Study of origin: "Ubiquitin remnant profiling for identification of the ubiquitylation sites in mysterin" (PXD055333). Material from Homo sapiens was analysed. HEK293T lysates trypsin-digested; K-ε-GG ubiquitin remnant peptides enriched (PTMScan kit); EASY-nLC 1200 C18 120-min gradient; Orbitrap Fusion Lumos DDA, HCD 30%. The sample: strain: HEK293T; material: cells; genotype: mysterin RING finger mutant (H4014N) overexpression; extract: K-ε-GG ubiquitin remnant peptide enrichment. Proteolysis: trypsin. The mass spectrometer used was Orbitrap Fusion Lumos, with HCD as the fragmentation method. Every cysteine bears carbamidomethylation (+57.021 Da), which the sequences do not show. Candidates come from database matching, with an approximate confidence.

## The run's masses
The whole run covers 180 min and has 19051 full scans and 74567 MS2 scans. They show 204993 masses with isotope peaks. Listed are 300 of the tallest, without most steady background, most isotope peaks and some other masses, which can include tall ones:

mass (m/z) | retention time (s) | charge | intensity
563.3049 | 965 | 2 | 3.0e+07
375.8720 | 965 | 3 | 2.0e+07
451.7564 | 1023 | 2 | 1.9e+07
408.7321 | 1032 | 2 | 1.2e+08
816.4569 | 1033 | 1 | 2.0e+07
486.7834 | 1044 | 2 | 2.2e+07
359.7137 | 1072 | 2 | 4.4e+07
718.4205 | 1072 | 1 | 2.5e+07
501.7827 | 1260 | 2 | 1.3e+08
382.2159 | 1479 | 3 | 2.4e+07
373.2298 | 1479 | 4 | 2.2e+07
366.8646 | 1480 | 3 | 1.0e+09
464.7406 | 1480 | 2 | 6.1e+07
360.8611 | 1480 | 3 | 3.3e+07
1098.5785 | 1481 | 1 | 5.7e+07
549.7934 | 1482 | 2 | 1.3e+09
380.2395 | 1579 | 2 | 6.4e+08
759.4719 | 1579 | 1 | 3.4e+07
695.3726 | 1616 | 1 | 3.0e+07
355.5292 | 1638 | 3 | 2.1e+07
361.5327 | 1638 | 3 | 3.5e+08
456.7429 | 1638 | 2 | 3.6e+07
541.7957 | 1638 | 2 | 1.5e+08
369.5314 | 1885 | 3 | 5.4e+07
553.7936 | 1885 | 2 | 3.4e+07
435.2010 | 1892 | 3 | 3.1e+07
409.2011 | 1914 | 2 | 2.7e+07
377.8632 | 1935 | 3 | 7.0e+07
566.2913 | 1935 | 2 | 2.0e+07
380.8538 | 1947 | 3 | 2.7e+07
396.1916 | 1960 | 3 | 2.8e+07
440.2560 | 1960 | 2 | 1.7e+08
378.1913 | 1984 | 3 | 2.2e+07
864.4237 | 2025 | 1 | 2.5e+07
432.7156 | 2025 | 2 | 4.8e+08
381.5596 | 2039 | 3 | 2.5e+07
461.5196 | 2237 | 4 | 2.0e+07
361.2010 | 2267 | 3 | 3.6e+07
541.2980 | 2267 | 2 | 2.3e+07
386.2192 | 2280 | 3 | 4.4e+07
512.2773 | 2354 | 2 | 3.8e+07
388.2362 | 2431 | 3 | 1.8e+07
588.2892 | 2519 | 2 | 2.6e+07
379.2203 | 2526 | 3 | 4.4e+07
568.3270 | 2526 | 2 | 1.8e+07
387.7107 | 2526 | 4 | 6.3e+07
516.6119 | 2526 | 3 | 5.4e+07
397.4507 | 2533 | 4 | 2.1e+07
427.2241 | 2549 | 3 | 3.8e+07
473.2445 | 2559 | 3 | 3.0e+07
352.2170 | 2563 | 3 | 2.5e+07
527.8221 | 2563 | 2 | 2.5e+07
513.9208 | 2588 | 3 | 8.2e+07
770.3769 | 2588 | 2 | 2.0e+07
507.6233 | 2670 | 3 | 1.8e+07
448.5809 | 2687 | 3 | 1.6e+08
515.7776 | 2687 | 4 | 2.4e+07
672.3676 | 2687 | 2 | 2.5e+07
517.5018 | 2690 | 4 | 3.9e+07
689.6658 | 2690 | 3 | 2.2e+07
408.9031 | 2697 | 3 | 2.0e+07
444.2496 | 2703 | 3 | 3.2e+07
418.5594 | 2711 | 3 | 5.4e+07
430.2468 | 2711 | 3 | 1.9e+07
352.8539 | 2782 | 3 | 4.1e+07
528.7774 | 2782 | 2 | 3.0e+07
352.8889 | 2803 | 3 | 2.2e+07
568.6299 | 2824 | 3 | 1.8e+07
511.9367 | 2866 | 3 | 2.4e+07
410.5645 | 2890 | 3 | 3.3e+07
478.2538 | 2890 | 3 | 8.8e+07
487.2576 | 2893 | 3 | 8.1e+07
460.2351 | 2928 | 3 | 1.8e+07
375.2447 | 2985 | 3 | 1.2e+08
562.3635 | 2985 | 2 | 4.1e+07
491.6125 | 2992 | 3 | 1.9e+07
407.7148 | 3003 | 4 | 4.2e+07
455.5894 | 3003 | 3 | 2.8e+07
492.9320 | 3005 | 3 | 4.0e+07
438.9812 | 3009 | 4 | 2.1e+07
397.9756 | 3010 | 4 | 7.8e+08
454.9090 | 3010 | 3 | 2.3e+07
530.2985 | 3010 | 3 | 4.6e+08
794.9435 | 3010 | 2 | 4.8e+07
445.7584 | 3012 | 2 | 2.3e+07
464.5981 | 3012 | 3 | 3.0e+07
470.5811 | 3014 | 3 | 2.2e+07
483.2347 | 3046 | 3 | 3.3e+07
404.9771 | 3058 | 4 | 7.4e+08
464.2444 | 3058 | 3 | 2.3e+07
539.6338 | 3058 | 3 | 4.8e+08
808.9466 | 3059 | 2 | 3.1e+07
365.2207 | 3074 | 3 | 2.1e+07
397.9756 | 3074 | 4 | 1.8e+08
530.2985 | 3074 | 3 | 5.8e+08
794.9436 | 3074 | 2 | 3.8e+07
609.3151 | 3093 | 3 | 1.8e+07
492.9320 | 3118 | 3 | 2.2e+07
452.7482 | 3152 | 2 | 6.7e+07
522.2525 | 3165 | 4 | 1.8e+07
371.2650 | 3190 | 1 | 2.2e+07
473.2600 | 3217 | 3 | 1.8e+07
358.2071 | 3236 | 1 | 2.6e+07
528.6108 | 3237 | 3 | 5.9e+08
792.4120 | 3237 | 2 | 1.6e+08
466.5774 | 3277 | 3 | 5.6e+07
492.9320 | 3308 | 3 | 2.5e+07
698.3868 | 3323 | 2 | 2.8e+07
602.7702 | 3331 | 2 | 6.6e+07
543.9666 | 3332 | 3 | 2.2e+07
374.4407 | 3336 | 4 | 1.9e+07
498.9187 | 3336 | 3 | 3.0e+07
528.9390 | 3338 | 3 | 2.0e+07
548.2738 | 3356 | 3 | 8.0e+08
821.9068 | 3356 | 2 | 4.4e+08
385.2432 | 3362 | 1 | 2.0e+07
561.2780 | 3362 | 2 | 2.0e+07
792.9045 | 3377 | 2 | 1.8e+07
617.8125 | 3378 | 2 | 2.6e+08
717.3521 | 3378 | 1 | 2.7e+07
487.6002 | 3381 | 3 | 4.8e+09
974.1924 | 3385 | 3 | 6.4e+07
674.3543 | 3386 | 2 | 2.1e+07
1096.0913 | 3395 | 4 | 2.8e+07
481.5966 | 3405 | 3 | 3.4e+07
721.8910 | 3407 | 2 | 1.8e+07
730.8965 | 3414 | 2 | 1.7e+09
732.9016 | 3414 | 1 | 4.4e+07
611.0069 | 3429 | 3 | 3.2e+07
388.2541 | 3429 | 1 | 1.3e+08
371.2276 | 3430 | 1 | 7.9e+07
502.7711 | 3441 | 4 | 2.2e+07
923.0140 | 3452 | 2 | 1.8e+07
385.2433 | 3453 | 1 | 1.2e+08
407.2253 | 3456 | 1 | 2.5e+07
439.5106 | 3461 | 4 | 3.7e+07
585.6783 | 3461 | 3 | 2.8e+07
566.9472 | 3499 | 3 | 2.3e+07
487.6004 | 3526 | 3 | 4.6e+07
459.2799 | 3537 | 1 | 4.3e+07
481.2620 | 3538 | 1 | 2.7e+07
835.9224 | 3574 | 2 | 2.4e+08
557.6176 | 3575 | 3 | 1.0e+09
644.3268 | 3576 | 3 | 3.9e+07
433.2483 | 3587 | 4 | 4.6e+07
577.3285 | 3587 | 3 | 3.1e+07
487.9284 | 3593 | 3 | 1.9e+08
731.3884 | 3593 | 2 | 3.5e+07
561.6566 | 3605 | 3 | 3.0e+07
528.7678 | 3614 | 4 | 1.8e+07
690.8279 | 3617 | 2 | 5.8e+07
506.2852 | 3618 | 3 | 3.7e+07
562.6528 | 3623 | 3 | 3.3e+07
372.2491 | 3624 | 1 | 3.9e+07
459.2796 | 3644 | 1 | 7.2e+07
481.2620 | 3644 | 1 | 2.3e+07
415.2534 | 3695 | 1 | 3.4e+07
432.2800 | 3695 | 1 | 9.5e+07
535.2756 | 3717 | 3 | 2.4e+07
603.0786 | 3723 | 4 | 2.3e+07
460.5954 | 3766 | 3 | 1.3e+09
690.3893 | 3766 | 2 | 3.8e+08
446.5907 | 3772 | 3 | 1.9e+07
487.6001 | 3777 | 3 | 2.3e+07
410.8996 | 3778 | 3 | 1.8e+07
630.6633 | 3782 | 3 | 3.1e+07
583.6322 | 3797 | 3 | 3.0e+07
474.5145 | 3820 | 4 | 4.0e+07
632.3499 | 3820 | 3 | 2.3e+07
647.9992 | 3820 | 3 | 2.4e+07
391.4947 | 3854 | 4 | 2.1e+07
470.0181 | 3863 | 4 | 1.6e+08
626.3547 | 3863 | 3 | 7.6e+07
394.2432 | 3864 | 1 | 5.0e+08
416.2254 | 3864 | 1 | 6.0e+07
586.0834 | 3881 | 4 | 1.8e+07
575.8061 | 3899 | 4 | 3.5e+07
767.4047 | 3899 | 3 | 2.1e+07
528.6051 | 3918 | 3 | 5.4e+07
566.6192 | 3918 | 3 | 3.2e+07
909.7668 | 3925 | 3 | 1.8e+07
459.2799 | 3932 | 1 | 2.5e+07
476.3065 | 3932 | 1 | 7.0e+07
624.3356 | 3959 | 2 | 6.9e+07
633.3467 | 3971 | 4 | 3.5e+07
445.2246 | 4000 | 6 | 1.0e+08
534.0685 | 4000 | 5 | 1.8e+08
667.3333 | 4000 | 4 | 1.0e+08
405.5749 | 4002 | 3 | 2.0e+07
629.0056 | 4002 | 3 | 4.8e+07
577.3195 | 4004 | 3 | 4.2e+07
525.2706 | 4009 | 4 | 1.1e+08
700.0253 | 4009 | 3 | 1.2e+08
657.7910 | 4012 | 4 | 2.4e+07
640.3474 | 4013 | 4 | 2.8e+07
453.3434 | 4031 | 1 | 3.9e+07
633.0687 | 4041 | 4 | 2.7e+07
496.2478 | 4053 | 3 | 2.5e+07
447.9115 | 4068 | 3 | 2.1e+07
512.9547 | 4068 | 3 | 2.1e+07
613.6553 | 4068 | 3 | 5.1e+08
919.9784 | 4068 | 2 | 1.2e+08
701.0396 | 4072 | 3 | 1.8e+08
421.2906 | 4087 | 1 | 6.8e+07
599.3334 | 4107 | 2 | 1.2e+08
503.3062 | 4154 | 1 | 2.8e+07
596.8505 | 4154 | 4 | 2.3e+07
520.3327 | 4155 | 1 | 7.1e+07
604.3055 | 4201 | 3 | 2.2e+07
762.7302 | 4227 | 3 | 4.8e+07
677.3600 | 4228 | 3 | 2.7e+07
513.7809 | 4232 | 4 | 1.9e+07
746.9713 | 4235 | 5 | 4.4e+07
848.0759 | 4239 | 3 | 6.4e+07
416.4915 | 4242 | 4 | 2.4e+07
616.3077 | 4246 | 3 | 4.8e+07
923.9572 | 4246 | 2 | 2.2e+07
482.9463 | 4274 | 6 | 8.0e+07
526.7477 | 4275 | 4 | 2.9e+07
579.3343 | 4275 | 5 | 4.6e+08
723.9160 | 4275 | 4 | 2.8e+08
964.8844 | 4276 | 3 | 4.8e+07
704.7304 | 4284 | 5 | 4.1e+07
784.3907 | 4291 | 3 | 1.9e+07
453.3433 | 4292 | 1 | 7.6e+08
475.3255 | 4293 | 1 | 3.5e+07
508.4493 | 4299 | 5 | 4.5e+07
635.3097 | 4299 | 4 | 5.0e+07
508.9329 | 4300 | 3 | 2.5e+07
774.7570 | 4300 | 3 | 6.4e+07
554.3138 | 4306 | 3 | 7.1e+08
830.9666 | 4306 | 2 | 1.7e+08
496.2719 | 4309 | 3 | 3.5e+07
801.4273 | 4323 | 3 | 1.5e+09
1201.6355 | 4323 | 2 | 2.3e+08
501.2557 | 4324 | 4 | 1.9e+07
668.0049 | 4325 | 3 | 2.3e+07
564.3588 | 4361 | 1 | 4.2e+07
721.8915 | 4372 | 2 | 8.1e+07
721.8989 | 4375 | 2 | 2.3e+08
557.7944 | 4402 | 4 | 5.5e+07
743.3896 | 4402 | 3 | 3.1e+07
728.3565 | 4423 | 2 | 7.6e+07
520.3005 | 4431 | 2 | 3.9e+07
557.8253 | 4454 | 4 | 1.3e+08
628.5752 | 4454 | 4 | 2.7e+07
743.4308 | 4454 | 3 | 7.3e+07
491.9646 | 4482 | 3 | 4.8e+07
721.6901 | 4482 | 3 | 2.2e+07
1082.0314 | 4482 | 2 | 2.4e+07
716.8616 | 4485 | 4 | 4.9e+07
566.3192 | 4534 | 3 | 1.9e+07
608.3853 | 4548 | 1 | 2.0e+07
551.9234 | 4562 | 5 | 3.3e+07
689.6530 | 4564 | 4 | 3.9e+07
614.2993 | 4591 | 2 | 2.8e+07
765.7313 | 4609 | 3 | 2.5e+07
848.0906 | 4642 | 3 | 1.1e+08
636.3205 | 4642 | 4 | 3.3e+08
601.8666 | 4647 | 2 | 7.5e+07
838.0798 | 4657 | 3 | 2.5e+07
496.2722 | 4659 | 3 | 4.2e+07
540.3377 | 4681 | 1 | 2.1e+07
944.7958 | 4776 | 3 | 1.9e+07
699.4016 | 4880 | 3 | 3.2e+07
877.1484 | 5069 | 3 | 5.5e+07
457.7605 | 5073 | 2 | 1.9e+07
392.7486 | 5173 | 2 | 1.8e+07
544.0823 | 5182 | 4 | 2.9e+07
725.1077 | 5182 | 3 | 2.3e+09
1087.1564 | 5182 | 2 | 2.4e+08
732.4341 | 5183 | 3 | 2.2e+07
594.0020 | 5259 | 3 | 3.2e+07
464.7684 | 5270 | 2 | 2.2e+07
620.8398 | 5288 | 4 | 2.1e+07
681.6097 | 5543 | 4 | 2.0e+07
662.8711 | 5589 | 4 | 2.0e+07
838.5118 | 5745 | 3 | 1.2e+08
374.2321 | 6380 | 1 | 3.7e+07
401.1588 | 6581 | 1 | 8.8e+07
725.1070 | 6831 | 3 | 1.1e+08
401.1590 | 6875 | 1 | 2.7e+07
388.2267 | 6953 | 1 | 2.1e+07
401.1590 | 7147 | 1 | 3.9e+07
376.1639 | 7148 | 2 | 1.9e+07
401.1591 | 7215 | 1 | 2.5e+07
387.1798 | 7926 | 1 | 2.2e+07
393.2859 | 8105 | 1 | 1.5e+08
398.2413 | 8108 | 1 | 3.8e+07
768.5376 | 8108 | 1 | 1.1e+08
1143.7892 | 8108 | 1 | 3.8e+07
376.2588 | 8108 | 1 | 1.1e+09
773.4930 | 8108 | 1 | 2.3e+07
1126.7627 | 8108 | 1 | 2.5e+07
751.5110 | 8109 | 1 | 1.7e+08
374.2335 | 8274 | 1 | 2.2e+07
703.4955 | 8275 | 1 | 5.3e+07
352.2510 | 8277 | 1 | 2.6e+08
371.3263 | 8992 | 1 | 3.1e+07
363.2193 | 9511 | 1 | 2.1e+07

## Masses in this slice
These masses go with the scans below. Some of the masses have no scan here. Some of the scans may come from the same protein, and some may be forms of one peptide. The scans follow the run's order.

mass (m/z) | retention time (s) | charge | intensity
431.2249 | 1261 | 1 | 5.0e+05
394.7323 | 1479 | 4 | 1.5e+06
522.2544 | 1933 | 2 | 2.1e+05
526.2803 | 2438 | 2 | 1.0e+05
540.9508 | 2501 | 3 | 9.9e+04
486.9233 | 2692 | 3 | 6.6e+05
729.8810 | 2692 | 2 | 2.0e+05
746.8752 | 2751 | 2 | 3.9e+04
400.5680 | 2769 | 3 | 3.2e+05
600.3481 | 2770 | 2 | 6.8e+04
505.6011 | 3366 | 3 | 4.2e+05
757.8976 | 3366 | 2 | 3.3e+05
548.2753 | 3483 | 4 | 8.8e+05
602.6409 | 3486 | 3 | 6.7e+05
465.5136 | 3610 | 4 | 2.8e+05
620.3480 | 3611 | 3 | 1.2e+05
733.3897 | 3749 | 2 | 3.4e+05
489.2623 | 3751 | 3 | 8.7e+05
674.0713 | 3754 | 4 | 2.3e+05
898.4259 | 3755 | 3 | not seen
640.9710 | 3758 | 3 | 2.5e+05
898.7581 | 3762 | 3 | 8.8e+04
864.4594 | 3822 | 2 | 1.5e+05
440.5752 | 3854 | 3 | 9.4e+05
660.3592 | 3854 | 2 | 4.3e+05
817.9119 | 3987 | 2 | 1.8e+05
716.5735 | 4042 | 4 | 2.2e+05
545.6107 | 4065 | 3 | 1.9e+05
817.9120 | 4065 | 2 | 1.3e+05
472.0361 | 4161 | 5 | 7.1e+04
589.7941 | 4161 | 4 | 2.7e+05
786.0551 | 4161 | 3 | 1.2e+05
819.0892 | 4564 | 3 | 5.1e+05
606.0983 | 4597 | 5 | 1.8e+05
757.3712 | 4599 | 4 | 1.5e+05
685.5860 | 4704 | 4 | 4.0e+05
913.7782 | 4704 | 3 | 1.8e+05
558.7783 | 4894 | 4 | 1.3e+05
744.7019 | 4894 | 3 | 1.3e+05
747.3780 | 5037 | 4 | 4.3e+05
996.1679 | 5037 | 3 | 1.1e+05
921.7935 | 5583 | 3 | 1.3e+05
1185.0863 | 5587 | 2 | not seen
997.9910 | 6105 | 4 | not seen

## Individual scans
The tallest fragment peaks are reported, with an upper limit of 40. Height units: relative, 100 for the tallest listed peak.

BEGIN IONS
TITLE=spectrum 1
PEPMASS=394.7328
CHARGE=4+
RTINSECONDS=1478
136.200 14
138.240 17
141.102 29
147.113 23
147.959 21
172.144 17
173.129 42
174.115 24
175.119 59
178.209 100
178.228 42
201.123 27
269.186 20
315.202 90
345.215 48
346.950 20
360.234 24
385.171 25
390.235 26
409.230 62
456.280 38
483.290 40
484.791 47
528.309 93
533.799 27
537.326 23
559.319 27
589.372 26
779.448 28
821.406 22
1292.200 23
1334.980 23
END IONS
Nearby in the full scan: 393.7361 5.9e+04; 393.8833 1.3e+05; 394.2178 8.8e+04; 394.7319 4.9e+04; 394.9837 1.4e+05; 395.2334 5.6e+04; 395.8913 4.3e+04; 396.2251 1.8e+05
Interpretation: no reliable match

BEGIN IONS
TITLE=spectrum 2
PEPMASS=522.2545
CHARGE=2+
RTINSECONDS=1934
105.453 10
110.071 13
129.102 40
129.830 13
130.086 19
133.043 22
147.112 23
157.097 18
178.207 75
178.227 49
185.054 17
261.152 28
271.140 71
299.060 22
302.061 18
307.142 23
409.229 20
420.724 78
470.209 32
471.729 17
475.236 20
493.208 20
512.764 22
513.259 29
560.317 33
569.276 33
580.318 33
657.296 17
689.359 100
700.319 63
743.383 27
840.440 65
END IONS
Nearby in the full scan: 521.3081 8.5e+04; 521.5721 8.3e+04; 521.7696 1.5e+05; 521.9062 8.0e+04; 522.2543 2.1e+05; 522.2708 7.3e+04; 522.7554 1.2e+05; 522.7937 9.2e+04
Interpretation: TK[+114.0429]MVYCK - 0.99
From: Eukaryotic translation initiation factor 3 subunit M (EIF3M, Q7L2H7)
Annotated peaks: 700.319: y5; 129.102: y1-H2O; 569.276: y4; 470.209: y3; 513.259: precursor-H2O++; 147.112: y1; 307.142: y2; 133.043: immonium C(cam); 475.236: b3; 130.086: y1-NH3; 471.729: y6++

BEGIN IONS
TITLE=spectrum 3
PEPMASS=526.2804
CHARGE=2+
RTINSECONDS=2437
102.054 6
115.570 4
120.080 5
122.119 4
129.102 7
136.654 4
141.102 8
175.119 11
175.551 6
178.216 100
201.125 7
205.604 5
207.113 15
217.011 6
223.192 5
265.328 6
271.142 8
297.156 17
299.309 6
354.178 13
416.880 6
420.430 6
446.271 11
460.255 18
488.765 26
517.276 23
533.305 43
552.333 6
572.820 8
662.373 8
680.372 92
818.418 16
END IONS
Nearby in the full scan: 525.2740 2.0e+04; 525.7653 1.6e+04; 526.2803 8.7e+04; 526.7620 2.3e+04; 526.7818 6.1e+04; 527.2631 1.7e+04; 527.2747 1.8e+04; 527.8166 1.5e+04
Interpretation: EK[+114.0429]FSSALR - 0.99
From: General transcription factor 3C polypeptide 1 (GTF3C1, Q12789)
Annotated peaks: 680.372: y6; 533.305: y5; 517.276: precursor-H2O++; 354.178: b2-H2O; 446.271: y4; 175.119: y1; 662.373: y6-H2O; 102.054: a1; 120.080: immonium F

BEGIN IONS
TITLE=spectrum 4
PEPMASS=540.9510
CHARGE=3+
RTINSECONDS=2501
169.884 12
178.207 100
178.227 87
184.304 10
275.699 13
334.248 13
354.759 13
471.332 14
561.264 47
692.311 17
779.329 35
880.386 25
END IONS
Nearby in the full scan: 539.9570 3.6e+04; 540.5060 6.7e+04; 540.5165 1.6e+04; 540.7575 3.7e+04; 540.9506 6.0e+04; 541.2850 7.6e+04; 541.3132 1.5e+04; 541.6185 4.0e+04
Interpretation: K[+114.0429]ISGLKTSMAEGER - 0.45; else KISGLK[+114.0429]TSMAEGER - 0.40
From: DNA-directed RNA polymerases I and III subunit RPAC2 (POLR1D, P0DPB6)
Annotated peaks (top candidate): 561.264: y5; 779.329: y7; 880.386: y8; 692.311: y6

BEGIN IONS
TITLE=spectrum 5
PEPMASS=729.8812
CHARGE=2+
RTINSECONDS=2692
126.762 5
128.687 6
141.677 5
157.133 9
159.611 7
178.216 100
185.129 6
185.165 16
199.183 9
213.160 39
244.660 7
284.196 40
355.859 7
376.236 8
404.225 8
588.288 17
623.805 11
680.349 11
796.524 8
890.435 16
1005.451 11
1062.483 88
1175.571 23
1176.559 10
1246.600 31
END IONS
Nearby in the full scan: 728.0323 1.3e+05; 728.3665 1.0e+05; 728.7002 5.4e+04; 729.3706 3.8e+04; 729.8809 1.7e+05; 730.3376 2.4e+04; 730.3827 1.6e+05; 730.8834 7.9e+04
Interpretation: VLAIGDEK[+114.0429]DQTR - 0.99
From: General transcription factor 3C polypeptide 1 (GTF3C1, Q12789)
Annotated peaks: 1062.483: y8; 284.196: b3; 213.160: b2; 1246.600: y10; 1175.571: y9; 588.288: y9++; 890.435: y6; 185.165: a2; 1005.451: y7; 680.349: y11++; 623.805: y10++; 157.133: int LA-CO; 404.225: y3; 185.129: int LA

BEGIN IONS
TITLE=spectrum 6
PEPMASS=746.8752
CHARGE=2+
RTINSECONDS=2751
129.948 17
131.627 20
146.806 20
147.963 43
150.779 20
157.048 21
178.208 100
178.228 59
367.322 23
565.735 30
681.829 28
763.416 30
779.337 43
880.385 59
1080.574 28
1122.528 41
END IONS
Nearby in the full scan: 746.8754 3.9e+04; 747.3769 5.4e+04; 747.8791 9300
Interpretation: ISGLK[+114.0429]TSMAEGER - 0.90
From: DNA-directed RNA polymerases I and III subunit RPAC2 (POLR1D, P0DPB6)
Annotated peaks: 880.385: y8; 779.337: y7; 1122.528: y9; 681.829: y12-NH3++

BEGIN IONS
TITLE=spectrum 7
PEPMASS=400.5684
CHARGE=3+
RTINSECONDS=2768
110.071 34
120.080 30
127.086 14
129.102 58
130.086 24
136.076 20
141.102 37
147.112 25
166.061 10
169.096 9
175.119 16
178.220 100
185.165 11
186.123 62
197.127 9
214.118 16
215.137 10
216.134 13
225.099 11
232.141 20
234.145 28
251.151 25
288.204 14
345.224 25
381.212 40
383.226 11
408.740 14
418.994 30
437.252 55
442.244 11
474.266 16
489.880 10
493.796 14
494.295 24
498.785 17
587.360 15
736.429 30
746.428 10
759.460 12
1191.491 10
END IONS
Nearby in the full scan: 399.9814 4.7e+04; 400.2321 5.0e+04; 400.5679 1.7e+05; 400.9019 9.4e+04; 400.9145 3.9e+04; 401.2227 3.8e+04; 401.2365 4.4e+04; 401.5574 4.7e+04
Interpretation: NVIHK[+114.0429]IFSK - 0.99
From: Eukaryotic translation initiation factor 3 subunit B (EIF3B, P55884)
Annotated peaks: 186.123: a2; 129.102: y1-H2O; 437.252: y6++; 381.212: y3; 110.071: immonium H; 736.429: y5; 120.080: immonium F; 234.145: y2; 251.151: int IH; 147.112: y1; 130.086: y1-NH3; 494.295: y4; 214.118: b2; 493.796: y7++; 216.134: y2-H2O

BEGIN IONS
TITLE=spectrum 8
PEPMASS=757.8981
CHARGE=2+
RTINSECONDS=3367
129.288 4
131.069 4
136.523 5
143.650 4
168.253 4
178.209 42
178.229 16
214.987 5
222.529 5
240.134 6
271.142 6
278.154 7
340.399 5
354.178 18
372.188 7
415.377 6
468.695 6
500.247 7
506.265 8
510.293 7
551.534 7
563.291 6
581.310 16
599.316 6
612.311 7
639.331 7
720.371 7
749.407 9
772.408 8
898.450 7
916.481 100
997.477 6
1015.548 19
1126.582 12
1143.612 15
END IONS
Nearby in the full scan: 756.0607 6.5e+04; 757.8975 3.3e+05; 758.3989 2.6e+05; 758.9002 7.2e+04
Interpretation: EK[+114.0429]QVPVDVVEMK - 0.99
From: Eukaryotic translation initiation factor 3 subunit B (EIF3B, P55884)
Annotated peaks: 916.481: y8; 1015.548: y9; 354.178: b2-H2O; 581.310: b4-H2O; 1143.612: y10; 1126.582: y10-NH3; 506.265: y4; 372.188: b2; 639.331: int PVDVVE; 500.247: b3; 278.154: y2; 510.293: int PVDVV; 599.316: b4

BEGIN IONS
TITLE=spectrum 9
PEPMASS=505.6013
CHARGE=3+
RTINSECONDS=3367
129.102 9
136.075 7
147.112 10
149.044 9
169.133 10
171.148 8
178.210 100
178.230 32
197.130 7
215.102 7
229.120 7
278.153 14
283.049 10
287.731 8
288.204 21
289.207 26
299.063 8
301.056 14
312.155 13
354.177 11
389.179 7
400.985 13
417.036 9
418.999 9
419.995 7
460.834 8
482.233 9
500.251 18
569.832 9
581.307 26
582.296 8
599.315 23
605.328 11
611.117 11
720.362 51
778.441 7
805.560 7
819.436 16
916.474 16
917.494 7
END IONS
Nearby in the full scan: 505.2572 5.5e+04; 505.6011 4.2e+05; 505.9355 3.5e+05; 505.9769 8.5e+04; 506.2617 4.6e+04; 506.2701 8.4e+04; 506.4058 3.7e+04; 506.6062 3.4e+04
The same neutral mass as scan 8, in a different charge state and at about the same time. Recurring here: that scan's b3, b4, y2 and y8.
Interpretation: EK[+114.0429]QVPVDVVEMK - 0.99
From: Eukaryotic translation initiation factor 3 subunit B (EIF3B, P55884)
Annotated peaks: 720.362: y6; 581.307: b4-H2O; 599.315: b4; 500.251: b3; 819.436: y7; 916.474: y8; 278.153: y2; 312.155: int PVD; 605.328: y5; 354.177: b2-H2O; 147.112: y1; 482.233: b3-H2O; 129.102: y1-H2O; 582.296: b4-NH3; 389.179: y3-H2O

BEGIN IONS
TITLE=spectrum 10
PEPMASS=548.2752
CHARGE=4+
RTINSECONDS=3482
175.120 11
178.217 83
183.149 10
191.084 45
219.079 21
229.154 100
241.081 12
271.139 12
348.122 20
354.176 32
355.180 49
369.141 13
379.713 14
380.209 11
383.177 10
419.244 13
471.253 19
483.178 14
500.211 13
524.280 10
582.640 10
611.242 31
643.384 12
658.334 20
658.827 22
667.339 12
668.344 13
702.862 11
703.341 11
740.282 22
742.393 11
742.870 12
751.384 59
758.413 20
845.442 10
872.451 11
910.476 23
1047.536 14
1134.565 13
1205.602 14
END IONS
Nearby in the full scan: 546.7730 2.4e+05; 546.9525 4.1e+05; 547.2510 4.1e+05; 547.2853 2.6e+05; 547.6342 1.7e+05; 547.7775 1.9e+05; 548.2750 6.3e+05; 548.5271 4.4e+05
Interpretation: SMEVK[+114.0429]PAQASHTNYLLMR - 0.99
From: General transcription factor 3C polypeptide 1 (GTF3C1, Q12789)
Annotated peaks: 751.384: y13++; 191.084: a2; 910.476: y7; 658.827: y11-NH3++; 219.079: b2; 658.334: y11-H2O++; 348.122: b3; 471.253: int EVK[+114.0429]; 1047.536: y8; 1205.602: y10; 419.244: y3; 1134.565: y9; 667.339: y11++; 742.870: y13-NH3++; 271.139: int AQA; 872.451: y14++; 175.120: y1; 702.862: y12++; 524.280: y8++

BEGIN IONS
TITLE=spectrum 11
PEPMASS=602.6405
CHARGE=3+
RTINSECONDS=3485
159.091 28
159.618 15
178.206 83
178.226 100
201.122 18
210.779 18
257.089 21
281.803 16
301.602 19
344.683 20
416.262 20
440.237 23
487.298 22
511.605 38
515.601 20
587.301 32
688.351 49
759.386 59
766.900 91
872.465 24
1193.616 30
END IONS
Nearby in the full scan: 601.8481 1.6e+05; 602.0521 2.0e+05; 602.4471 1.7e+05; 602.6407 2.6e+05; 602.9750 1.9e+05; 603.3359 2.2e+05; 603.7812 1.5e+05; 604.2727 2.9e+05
Interpretation: WSPK[+114.0429]GTYLATFHQR - 0.99
From: Eukaryotic translation initiation factor 3 subunit B (EIF3B, P55884)
Annotated peaks: 766.900: y12++; 759.386: y6; 688.351: y5; 511.605: y12+++; 587.301: y4; 1193.616: y10; 159.091: immonium W; 872.465: y7; 440.237: y3; 344.683: y5++

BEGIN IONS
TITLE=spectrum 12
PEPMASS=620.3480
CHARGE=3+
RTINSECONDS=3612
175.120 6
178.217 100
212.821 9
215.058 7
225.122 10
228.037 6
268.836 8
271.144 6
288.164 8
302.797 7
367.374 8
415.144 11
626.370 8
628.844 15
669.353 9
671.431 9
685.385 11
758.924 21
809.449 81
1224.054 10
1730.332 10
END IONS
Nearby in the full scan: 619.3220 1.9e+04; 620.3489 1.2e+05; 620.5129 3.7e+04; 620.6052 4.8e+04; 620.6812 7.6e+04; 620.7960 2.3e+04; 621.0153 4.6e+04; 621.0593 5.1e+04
Interpretation: LQTFLSK[+114.0429]RPMPLSAR - 0.90
From: General transcription factor 3C polypeptide 1 (GTF3C1, Q12789)
Annotated peaks: 809.449: y13++; 758.924: y12++; 628.844: y10++; 685.385: y11++; 225.122: b2-NH3; 175.120: y1

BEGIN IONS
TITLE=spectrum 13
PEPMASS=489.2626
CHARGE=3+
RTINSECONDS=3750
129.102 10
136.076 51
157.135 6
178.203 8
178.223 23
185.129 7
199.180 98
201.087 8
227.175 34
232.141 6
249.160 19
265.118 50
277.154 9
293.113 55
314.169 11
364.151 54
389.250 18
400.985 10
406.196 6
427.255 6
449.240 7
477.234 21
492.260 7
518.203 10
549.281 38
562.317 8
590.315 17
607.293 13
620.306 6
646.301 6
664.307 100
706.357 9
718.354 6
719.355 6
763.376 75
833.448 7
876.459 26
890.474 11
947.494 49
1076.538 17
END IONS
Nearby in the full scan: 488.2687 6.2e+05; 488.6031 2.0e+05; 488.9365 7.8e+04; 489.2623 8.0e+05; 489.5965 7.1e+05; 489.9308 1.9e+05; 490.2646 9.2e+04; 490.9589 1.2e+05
Interpretation: LLYEALVDCK[+114.0429]K - 0.95
From: Eukaryotic translation initiation factor 3 subunit M (EIF3M, Q7L2H7)
Annotated peaks: 664.307: y4; 199.180: a2; 763.376: y5; 293.113: int YE; 364.151: int YEA; 136.076: immonium Y; 265.118: int YE-CO; 947.494: y7; 549.281: y3; 227.175: b2; 876.459: y6; 477.234: int LYEA; 249.160: int LY-CO; 389.250: y2; 1076.538: y8; 590.315: b5; 314.169: int EAL; 129.102: y1-H2O; 518.203: int DCK[+114.0429]; 277.154: int LY; 201.087: int EA; 185.129: int AL; 406.196: int LYE; 646.301: y4-H2O; 157.135: int AL-CO; 620.306: y9++

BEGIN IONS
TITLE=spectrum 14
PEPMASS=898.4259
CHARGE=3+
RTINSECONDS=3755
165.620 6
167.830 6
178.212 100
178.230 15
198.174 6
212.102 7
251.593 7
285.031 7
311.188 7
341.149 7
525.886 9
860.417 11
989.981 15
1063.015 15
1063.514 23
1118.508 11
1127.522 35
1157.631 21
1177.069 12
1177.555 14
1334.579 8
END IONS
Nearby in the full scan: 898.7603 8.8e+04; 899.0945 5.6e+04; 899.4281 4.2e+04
Interpretation: NPEVEFCGYTTTHPSESK[+114.0429]INLR - 0.60; else another sequence or form - 0.40
From: DNA-directed RNA polymerases I and III subunit RPAC2 (POLR1D, P0DPB6), if the peptide is right
Annotated peaks: 1127.522: y18++; 1063.514: y17++ iso1; 1157.631: y9; 1063.015: y17++; 1177.069: y19++; 860.417: y21+++; 1118.508: y18-H2O++; 341.149: b3; 212.102: b2

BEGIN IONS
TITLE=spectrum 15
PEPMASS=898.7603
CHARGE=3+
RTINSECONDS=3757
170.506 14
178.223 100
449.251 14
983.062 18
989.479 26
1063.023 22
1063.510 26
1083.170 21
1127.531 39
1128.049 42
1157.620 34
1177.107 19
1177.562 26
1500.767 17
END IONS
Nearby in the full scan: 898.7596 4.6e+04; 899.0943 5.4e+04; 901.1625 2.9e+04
Interpretation: NPEVEFCGYTTTHPSESK[+114.0429]INLR with an M+1 precursor - 0.60; else another sequence or form - 0.40
From: DNA-directed RNA polymerases I and III subunit RPAC2 (POLR1D, P0DPB6), if the peptide is right
Annotated peaks: 1127.531: y18++; 1157.620: y9; 989.479: y16++; 1063.023: y17++

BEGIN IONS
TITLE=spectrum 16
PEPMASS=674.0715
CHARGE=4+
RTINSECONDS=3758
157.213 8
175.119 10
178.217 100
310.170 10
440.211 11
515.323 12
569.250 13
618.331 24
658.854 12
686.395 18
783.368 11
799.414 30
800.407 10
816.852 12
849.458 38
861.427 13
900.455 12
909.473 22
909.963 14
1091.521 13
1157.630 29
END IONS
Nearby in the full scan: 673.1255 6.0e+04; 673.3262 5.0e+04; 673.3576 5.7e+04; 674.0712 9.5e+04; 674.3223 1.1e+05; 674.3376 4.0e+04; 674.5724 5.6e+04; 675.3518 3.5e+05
Interpretation: NPEVEFCGYTTTHPSESK[+114.0429]INLR - 0.90
From: DNA-directed RNA polymerases I and III subunit RPAC2 (POLR1D, P0DPB6)
Annotated peaks: 799.414: y13++; 1157.630: y9; 909.473: y15++; 569.250: b5; 900.455: y15-H2O++; 515.323: y4; 440.211: b4; 175.119: y1

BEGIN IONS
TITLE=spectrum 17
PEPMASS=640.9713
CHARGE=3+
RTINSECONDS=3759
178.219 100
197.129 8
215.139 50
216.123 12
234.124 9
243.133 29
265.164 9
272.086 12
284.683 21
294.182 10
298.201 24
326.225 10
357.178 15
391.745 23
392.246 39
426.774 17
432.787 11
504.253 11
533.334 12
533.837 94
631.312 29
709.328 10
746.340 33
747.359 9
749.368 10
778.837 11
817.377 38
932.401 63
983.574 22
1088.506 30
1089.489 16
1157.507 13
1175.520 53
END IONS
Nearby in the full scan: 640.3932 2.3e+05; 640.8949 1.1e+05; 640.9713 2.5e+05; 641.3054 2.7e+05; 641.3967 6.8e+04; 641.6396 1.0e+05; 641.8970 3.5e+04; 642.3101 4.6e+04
Interpretation: IENFK[+114.0429]SGVDADSSYFK - 0.99
From: Dehydrogenase/reductase SDR family member 7 (DHRS7, Q9Y394)
Annotated peaks: 932.401: y8; 1175.520: y11; 215.139: a2; 817.377: y7; 746.340: y6; 1088.506: y10; 631.312: y5; 243.133: b2; 357.178: b3; 1157.507: y11-H2O; 504.253: b4; 709.328: y12++; 294.182: y2

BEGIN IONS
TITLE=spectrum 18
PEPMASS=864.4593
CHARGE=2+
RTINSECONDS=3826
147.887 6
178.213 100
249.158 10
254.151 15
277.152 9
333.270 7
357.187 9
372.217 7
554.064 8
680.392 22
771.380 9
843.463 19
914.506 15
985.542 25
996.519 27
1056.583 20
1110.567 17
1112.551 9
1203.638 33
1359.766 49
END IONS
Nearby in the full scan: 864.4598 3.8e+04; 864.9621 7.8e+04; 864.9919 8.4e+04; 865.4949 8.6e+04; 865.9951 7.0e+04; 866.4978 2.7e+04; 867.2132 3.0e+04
Interpretation: YIVK[+114.0429]NPQAYLNYK - 0.75; else YIVKNPQAYLNYK[+114.0429] - 0.15
From: General transcription factor 3C polypeptide 1 (GTF3C1, Q12789)
Annotated peaks (top candidate): 996.519: y8; 1110.567: y9; 249.158: a2; 277.152: b2

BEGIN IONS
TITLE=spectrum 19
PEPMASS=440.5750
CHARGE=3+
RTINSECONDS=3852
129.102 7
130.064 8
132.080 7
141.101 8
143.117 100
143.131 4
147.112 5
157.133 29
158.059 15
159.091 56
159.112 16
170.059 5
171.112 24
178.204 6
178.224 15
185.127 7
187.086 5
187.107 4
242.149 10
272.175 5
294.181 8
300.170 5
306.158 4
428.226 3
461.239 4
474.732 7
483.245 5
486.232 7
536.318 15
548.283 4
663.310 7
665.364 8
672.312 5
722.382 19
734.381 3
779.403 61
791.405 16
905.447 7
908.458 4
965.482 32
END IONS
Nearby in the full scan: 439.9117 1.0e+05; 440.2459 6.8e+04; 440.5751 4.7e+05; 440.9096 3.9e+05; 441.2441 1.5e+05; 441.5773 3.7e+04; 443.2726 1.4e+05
Interpretation: GIALWGGEK[+114.0429]FK - 0.99
From: Eukaryotic translation initiation factor 3 subunit B (EIF3B, P55884)
Annotated peaks: 143.117: a2; 779.403: y6; 159.091: immonium W; 965.482: y7; 157.133: int IA-CO; 171.112: b2; 722.382: y5; 536.318: y3; 242.149: b3; 665.364: y4; 294.181: y2; 474.732: y7-NH3++; 129.102: y1-H2O; 185.127: int IA; 486.232: int GGEK[+114.0429]; 147.112: y1; 483.245: y7++; 272.175: int LW-CO; 300.170: int LW; 428.226: int ALWG

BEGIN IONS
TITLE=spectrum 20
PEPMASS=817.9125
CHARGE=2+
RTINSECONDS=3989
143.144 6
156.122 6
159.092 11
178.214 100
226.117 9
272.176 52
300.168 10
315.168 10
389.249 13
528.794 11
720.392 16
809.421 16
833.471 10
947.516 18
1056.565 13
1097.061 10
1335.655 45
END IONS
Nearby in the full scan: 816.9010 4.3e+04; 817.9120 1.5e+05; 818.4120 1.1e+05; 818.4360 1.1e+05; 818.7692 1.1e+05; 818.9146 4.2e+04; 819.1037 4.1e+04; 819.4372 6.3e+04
Interpretation: WISDWNLTTEK[+114.0429]K - 0.80; else WISDWNLTTEKK[+114.0429] - 0.10
From: Eukaryotic translation initiation factor 3 subunit M (EIF3M, Q7L2H7)
Annotated peaks (top candidate): 272.176: a2; 1335.655: y10; 947.516: y7; 720.392: y5; 389.249: y2; 159.092: immonium W; 833.471: y6; 300.168: b2

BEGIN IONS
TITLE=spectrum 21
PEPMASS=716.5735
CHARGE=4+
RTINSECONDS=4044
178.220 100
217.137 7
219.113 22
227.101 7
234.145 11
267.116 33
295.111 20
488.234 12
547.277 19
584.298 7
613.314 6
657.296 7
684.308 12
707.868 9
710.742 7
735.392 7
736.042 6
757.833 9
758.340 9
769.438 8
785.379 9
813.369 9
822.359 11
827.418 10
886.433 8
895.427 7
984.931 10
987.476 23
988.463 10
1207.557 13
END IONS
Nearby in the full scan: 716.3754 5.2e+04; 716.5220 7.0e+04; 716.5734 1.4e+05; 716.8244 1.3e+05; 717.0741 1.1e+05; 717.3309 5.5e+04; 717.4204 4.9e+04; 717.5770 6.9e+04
Interpretation: YMIMK[+114.0429]NPEVEFCGYTTTHPSESK - 0.99
From: DNA-directed RNA polymerases I and III subunit RPAC2 (POLR1D, P0DPB6)
Annotated peaks: 267.116: a2; 987.476: y9; 295.111: b2; 547.277: y5; 1207.557: y11; 684.308: y12++; 488.234: b7-NH3++; 234.145: y2; 822.359: y14++; 984.931: y17++; 758.340: y13++ iso1; 757.833: y13++; 785.379: y7; 886.433: y8; 227.101: int PE; 895.427: b6

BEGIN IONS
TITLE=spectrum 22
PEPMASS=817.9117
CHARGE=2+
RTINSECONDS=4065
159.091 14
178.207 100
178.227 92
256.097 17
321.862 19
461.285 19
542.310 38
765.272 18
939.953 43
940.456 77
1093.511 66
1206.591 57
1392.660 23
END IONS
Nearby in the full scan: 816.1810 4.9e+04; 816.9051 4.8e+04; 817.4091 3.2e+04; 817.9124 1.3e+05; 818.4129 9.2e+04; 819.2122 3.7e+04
Interpretation: K[+114.0429]WISDWNLTTEK - 0.90
From: Eukaryotic translation initiation factor 3 subunit M (EIF3M, Q7L2H7)
Annotated peaks: 1093.511: y9; 1206.591: y10; 542.310: b3; 1392.660: y11; 159.091: immonium W

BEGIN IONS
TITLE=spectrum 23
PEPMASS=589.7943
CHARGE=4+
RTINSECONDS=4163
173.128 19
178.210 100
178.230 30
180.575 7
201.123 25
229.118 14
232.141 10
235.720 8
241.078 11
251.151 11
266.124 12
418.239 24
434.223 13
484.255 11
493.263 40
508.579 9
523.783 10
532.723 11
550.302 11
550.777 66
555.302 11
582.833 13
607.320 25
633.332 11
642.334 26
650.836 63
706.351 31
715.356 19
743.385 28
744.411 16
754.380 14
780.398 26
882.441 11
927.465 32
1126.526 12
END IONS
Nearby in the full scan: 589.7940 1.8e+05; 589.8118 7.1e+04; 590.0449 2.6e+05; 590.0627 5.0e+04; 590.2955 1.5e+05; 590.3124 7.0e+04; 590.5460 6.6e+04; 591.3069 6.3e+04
Interpretation: DILHATFEESLDK[+114.0429]TSHSVGR - 0.99
From: General transcription factor 3C polypeptide 1 (GTF3C1, Q12789)
Annotated peaks: 550.777: y9++; 650.836: y11++; 493.263: y8++; 927.465: b8; 706.351: y12-H2O++; 743.385: y7; 642.334: y6; 201.123: a2; 607.320: y10++; 418.239: y4; 715.356: y12++; 229.118: b2; 434.223: y11+++; 555.302: y5; 550.302: b5; 484.255: y8-H2O++; 633.332: b6-H2O; 251.151: int LH; 232.141: y2

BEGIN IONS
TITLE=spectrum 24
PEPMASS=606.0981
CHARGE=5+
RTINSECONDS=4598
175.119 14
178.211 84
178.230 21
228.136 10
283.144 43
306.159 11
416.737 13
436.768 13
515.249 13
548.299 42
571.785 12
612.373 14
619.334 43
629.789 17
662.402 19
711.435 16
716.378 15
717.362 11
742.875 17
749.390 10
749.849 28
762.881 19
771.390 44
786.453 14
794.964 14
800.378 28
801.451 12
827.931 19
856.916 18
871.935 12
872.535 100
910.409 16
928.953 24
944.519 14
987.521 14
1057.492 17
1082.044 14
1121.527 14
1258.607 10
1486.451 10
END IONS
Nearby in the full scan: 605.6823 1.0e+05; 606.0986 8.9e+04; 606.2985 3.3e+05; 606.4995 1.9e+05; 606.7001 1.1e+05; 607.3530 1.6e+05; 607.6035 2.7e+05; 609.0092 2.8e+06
Interpretation: FYQNNKDFIDSLGLLHEQNMAK[+114.0429]MR - 0.99
From: Eukaryotic translation initiation factor 3 subunit M (EIF3M, Q7L2H7)
Annotated peaks: 771.390: y12++; 619.334: y4; 283.144: a2; 548.299: y3; 928.953: y15++; 827.931: y13++; 762.881: y12-NH3++; 1057.492: b8; 742.875: y11++; 629.789: y9++; 910.409: b7; 175.119: y1; 1082.044: b18++; 1121.527: y8; 306.159: y2

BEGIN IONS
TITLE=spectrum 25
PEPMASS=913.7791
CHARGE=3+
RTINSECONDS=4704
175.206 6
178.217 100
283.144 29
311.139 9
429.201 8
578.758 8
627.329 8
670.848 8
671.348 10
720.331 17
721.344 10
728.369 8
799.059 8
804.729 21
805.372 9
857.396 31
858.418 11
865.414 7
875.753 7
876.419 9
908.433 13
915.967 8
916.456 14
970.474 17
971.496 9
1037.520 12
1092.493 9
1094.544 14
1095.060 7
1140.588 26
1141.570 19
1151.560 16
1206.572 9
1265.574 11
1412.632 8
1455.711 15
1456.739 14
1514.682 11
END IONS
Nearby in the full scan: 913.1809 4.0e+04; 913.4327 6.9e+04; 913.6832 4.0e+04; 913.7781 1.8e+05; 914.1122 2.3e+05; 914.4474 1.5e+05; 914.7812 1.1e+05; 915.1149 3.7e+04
Interpretation: FYQNNK[+114.0429]DFIDSLGLLHEQNMAK - 0.90
From: Eukaryotic translation initiation factor 3 subunit M (EIF3M, Q7L2H7)
Annotated peaks: 857.396: y7; 283.144: a2; 1140.588: y10; 970.474: y8; 720.331: y6; 1455.711: y13; 671.348: y12++ iso1; 311.139: b2; 876.419: b14-H2O++; 1206.572: y20-NH3++; 429.201: y7++; 670.848: y12++; 627.329: y11++; 915.967: y16++; 728.369: y13++

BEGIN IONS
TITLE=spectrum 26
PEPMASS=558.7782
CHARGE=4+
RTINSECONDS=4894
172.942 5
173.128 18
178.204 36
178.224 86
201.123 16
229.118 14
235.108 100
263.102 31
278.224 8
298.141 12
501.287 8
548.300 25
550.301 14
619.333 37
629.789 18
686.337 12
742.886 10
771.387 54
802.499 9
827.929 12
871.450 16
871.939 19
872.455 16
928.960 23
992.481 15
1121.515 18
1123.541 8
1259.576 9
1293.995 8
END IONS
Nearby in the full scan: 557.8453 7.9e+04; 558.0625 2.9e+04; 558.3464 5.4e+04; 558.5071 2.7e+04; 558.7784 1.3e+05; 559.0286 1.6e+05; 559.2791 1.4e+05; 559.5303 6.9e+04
Against scan 24, this peptide measures about 794.37 Da lighter. The peaks in common include scan 24's y3, y4, y8, y9++, y11++, y12++, y13++ and y15++.
Interpretation: DFIDSLGLLHEQNMAK[+114.0429]MR - 0.99
From: Eukaryotic translation initiation factor 3 subunit M (EIF3M, Q7L2H7)
Annotated peaks: 235.108: a2; 771.387: y12++; 619.333: y4; 263.102: b2; 548.300: y3; 928.960: y15++; 173.128: int SL-CO; 629.789: y9++; 1121.515: y8; 201.123: int SL; 871.450: y14++; 992.481: y7; 229.118: int ID; 827.929: y13++; 686.337: y10++; 742.886: y11++

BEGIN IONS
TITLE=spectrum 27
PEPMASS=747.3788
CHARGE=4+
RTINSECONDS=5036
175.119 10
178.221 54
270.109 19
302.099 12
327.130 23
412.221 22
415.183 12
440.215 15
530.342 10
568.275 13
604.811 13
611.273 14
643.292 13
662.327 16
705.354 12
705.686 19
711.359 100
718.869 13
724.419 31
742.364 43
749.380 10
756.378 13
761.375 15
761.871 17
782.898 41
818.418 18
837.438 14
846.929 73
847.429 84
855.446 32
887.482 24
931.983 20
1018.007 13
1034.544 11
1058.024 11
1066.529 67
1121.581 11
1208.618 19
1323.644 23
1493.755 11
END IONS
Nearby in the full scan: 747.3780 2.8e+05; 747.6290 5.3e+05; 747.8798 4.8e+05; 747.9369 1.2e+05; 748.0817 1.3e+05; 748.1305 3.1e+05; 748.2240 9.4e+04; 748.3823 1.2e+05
Interpretation: EVVDEGLIPGDGLGAAGLDSSFYGHLK[+114.0429]R - 0.99
From: General transcription factor 3C polypeptide 1 (GTF3C1, Q12789)
Annotated peaks: 711.359: y20+++; 847.429: y15++ iso1; 846.929: y15++; 1066.529: y20++; 742.364: b7; 782.898: y13++; 855.446: b8; 724.419: y5; 887.482: y6; 1323.644: y10; 327.130: int PGDG; 931.983: y17++; 270.109: int PGD; 1208.618: y9; 818.418: y14++; 662.327: y10++; 440.215: int PGDGL; 611.273: b6-H2O; 837.438: b8-H2O; 604.811: y9++; 1018.007: y19++; 718.869: y11++; 302.099: int DEG; 415.183: int DEGL; 1058.024: y20-NH3++; 1121.581: y8; 1034.544: y7; 1493.755: b16; 175.119: y1; 530.342: y3

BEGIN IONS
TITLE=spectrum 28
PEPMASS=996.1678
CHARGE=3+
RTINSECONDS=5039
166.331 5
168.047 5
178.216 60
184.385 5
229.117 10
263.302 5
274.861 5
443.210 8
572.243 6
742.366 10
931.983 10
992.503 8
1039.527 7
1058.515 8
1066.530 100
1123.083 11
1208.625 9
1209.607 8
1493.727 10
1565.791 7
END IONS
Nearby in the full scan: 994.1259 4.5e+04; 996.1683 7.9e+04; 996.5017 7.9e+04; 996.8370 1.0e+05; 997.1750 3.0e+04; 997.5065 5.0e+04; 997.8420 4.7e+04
The same neutral mass as scan 27, at another charge and at about the same time. Recurring here: that scan's b7, b16, y9, y17++ and y20++.
Interpretation: EVVDEGLIPGDGLGAAGLDSSFYGHLK[+114.0429]R - 0.90
From: General transcription factor 3C polypeptide 1 (GTF3C1, Q12789)
Annotated peaks: 1066.530: y20++; 1123.083: y21++; 742.366: b7; 1493.727: b16; 229.117: b2; 931.983: y17++; 1208.625: y9; 443.210: b4

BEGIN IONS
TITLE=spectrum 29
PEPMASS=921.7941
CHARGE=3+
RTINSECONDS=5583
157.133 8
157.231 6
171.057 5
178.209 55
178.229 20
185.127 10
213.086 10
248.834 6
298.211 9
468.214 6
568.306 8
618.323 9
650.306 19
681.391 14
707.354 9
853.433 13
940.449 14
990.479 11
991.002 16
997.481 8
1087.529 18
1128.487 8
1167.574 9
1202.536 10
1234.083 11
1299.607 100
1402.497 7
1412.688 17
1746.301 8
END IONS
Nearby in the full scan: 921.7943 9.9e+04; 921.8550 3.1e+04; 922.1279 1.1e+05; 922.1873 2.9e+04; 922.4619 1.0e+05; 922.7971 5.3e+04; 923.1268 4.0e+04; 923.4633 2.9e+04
Interpretation: ALIGQEGDPDLK[+114.0429]LPDFSYCILER - 0.90
From: General transcription factor 3C polypeptide 1 (GTF3C1, Q12789)
Annotated peaks: 1299.607: y10; 650.306: y10++; 1087.529: y8; 1412.688: y11; 940.449: y7; 681.391: int PDLK[+114.0429]L; 853.433: y6; 990.479: y15++; 213.086: int DP; 185.127: b2; 1202.536: y9; 298.211: b3; 157.133: a2; 568.306: int PDLK[+114.0429]

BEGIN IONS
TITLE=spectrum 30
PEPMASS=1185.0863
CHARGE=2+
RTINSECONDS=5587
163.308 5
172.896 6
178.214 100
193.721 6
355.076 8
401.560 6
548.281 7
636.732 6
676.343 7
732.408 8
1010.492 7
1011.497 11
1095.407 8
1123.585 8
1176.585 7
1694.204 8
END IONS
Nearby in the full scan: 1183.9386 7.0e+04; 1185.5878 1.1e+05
Interpretation: TFGK[+114.0429]QQWQQLYDTLNAWK - 0.90
From: Eukaryotic translation initiation factor 3 subunit M (EIF3M, Q7L2H7)
Annotated peaks: 1123.585: y9; 732.408: y6; 676.343: b5; 1176.585: precursor-NH3++; 548.281: b4; 1010.492: y8

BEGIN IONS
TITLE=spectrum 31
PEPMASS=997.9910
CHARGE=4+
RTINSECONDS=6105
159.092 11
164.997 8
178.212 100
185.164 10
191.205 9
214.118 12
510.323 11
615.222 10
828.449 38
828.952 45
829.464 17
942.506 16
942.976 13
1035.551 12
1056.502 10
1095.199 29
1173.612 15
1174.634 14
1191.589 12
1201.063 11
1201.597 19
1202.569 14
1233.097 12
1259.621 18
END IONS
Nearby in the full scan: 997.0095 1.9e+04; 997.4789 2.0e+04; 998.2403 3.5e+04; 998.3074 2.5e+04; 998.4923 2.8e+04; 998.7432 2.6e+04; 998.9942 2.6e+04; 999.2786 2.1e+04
Interpretation: VNLFTDFDKYMTISDEWDIPEK[+114.0429]QPFKDLGNLR - 0.30; else VNLFTDFDKYMTISDEWDIPEKQPFK[+114.0429]DLGNLR - 0.25; else another sequence or form - 0.45
From: Eukaryotic translation initiation factor 3 subunit B (EIF3B, P55884), if the peptide is right
Annotated peaks (top candidate): 828.952: y13++ iso1; 828.449: y13++; 942.506: y15++; 1035.551: y16++; 214.118: b2; 159.092: immonium W

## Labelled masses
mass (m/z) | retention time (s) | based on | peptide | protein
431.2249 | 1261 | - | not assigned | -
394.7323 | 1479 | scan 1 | not assigned | -
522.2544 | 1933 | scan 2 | TK[+114.0429]MVYCK | EIF3M
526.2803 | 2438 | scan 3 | EK[+114.0429]FSSALR | GTF3C1
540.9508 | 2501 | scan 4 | K[+114.0429]ISGLKTSMAEGER (site uncertain) | POLR1D
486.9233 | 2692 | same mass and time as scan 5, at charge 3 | VLAIGDEK[+114.0429]DQTR | GTF3C1
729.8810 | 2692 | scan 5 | VLAIGDEK[+114.0429]DQTR | GTF3C1
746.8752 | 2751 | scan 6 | ISGLK[+114.0429]TSMAEGER | POLR1D
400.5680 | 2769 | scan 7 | NVIHK[+114.0429]IFSK | EIF3B
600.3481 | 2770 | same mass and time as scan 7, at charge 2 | NVIHK[+114.0429]IFSK | EIF3B
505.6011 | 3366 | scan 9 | EK[+114.0429]QVPVDVVEMK | EIF3B
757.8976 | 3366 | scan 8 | EK[+114.0429]QVPVDVVEMK | EIF3B
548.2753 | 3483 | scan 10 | SMEVK[+114.0429]PAQASHTNYLLMR | GTF3C1
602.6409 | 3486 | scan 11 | WSPK[+114.0429]GTYLATFHQR | EIF3B
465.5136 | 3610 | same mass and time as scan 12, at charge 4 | LQTFLSK[+114.0429]RPMPLSAR | GTF3C1
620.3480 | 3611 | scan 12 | LQTFLSK[+114.0429]RPMPLSAR | GTF3C1
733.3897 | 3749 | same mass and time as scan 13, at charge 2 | LLYEALVDCK[+114.0429]K | EIF3M
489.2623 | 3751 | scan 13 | LLYEALVDCK[+114.0429]K | EIF3M
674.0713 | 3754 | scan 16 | NPEVEFCGYTTTHPSESK[+114.0429]INLR | POLR1D
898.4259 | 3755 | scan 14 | NPEVEFCGYTTTHPSESK[+114.0429]INLR (uncertain) | POLR1D, if the peptide is right
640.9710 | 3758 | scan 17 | IENFK[+114.0429]SGVDADSSYFK | DHRS7
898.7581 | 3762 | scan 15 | NPEVEFCGYTTTHPSESK[+114.0429]INLR with an M+1 precursor (uncertain) | POLR1D, if the peptide is right
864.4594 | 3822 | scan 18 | YIVK[+114.0429]NPQAYLNYK (site uncertain) | GTF3C1
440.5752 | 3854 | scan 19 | GIALWGGEK[+114.0429]FK | EIF3B
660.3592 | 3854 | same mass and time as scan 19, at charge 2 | GIALWGGEK[+114.0429]FK | EIF3B
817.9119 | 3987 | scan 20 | WISDWNLTTEK[+114.0429]K (site uncertain) | EIF3M
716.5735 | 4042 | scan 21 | YMIMK[+114.0429]NPEVEFCGYTTTHPSESK | POLR1D
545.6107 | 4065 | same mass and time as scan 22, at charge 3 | K[+114.0429]WISDWNLTTEK | EIF3M
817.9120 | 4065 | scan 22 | K[+114.0429]WISDWNLTTEK | EIF3M
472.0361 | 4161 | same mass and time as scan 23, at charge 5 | DILHATFEESLDK[+114.0429]TSHSVGR | GTF3C1
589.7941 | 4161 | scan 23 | DILHATFEESLDK[+114.0429]TSHSVGR | GTF3C1
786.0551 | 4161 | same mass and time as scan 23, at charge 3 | DILHATFEESLDK[+114.0429]TSHSVGR | GTF3C1
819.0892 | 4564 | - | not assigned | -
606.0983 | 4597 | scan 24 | FYQNNKDFIDSLGLLHEQNMAK[+114.0429]MR | EIF3M
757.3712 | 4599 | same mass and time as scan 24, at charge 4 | FYQNNKDFIDSLGLLHEQNMAK[+114.0429]MR | EIF3M
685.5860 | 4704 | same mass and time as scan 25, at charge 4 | FYQNNK[+114.0429]DFIDSLGLLHEQNMAK | EIF3M
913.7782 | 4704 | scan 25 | FYQNNK[+114.0429]DFIDSLGLLHEQNMAK | EIF3M
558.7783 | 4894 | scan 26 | DFIDSLGLLHEQNMAK[+114.0429]MR | EIF3M
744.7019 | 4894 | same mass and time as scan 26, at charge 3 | DFIDSLGLLHEQNMAK[+114.0429]MR | EIF3M
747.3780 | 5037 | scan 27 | EVVDEGLIPGDGLGAAGLDSSFYGHLK[+114.0429]R | GTF3C1
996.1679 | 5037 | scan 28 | EVVDEGLIPGDGLGAAGLDSSFYGHLK[+114.0429]R | GTF3C1
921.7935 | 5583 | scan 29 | ALIGQEGDPDLK[+114.0429]LPDFSYCILER | GTF3C1
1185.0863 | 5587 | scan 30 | TFGK[+114.0429]QQWQQLYDTLNAWK | EIF3M
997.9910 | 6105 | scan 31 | VNLFTDFDKYMTISDEWDIPEK[+114.0429]QPFKDLGNLR (only a guess) | EIF3B, if the peptide is right

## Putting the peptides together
- Scans 2, 13, 20, 22, 24, 25, 26 and 30: 8 peptides of Eukaryotic translation initiation factor 3 subunit M (EIF3M, Q7L2H7). These scans cover residues 149-161, 167-177, 255-278, 318-324 and 341-358 of its 374 residues.
- Scans 3, 5, 10, 12, 18, 23, 27, 28 and 29: 8 peptides of General transcription factor 3C polypeptide 1 (GTF3C1, Q12789). These scans cover residues 161-183, 1102-1129, 1156-1170, 1299-1318, 1322-1334, 1376-1383, 1402-1413 and 1632-1649 of its 2109 residues.
- Scans 4, 6, 16 and 21: 4 peptides of DNA-directed RNA polymerases I and III subunit RPAC2 (POLR1D, P0DPB6). These scans cover residues 10-23 and 57-83 of its 133 residues. Scans 14 and 15 may belong here too.
- Scans 7, 8, 9, 11 and 19: 4 peptides of Eukaryotic translation initiation factor 3 subunit B (EIF3B, P55884). These scans cover residues 205-213, 342-366 and 551-562 of its 814 residues. Scan 31 may belong here too.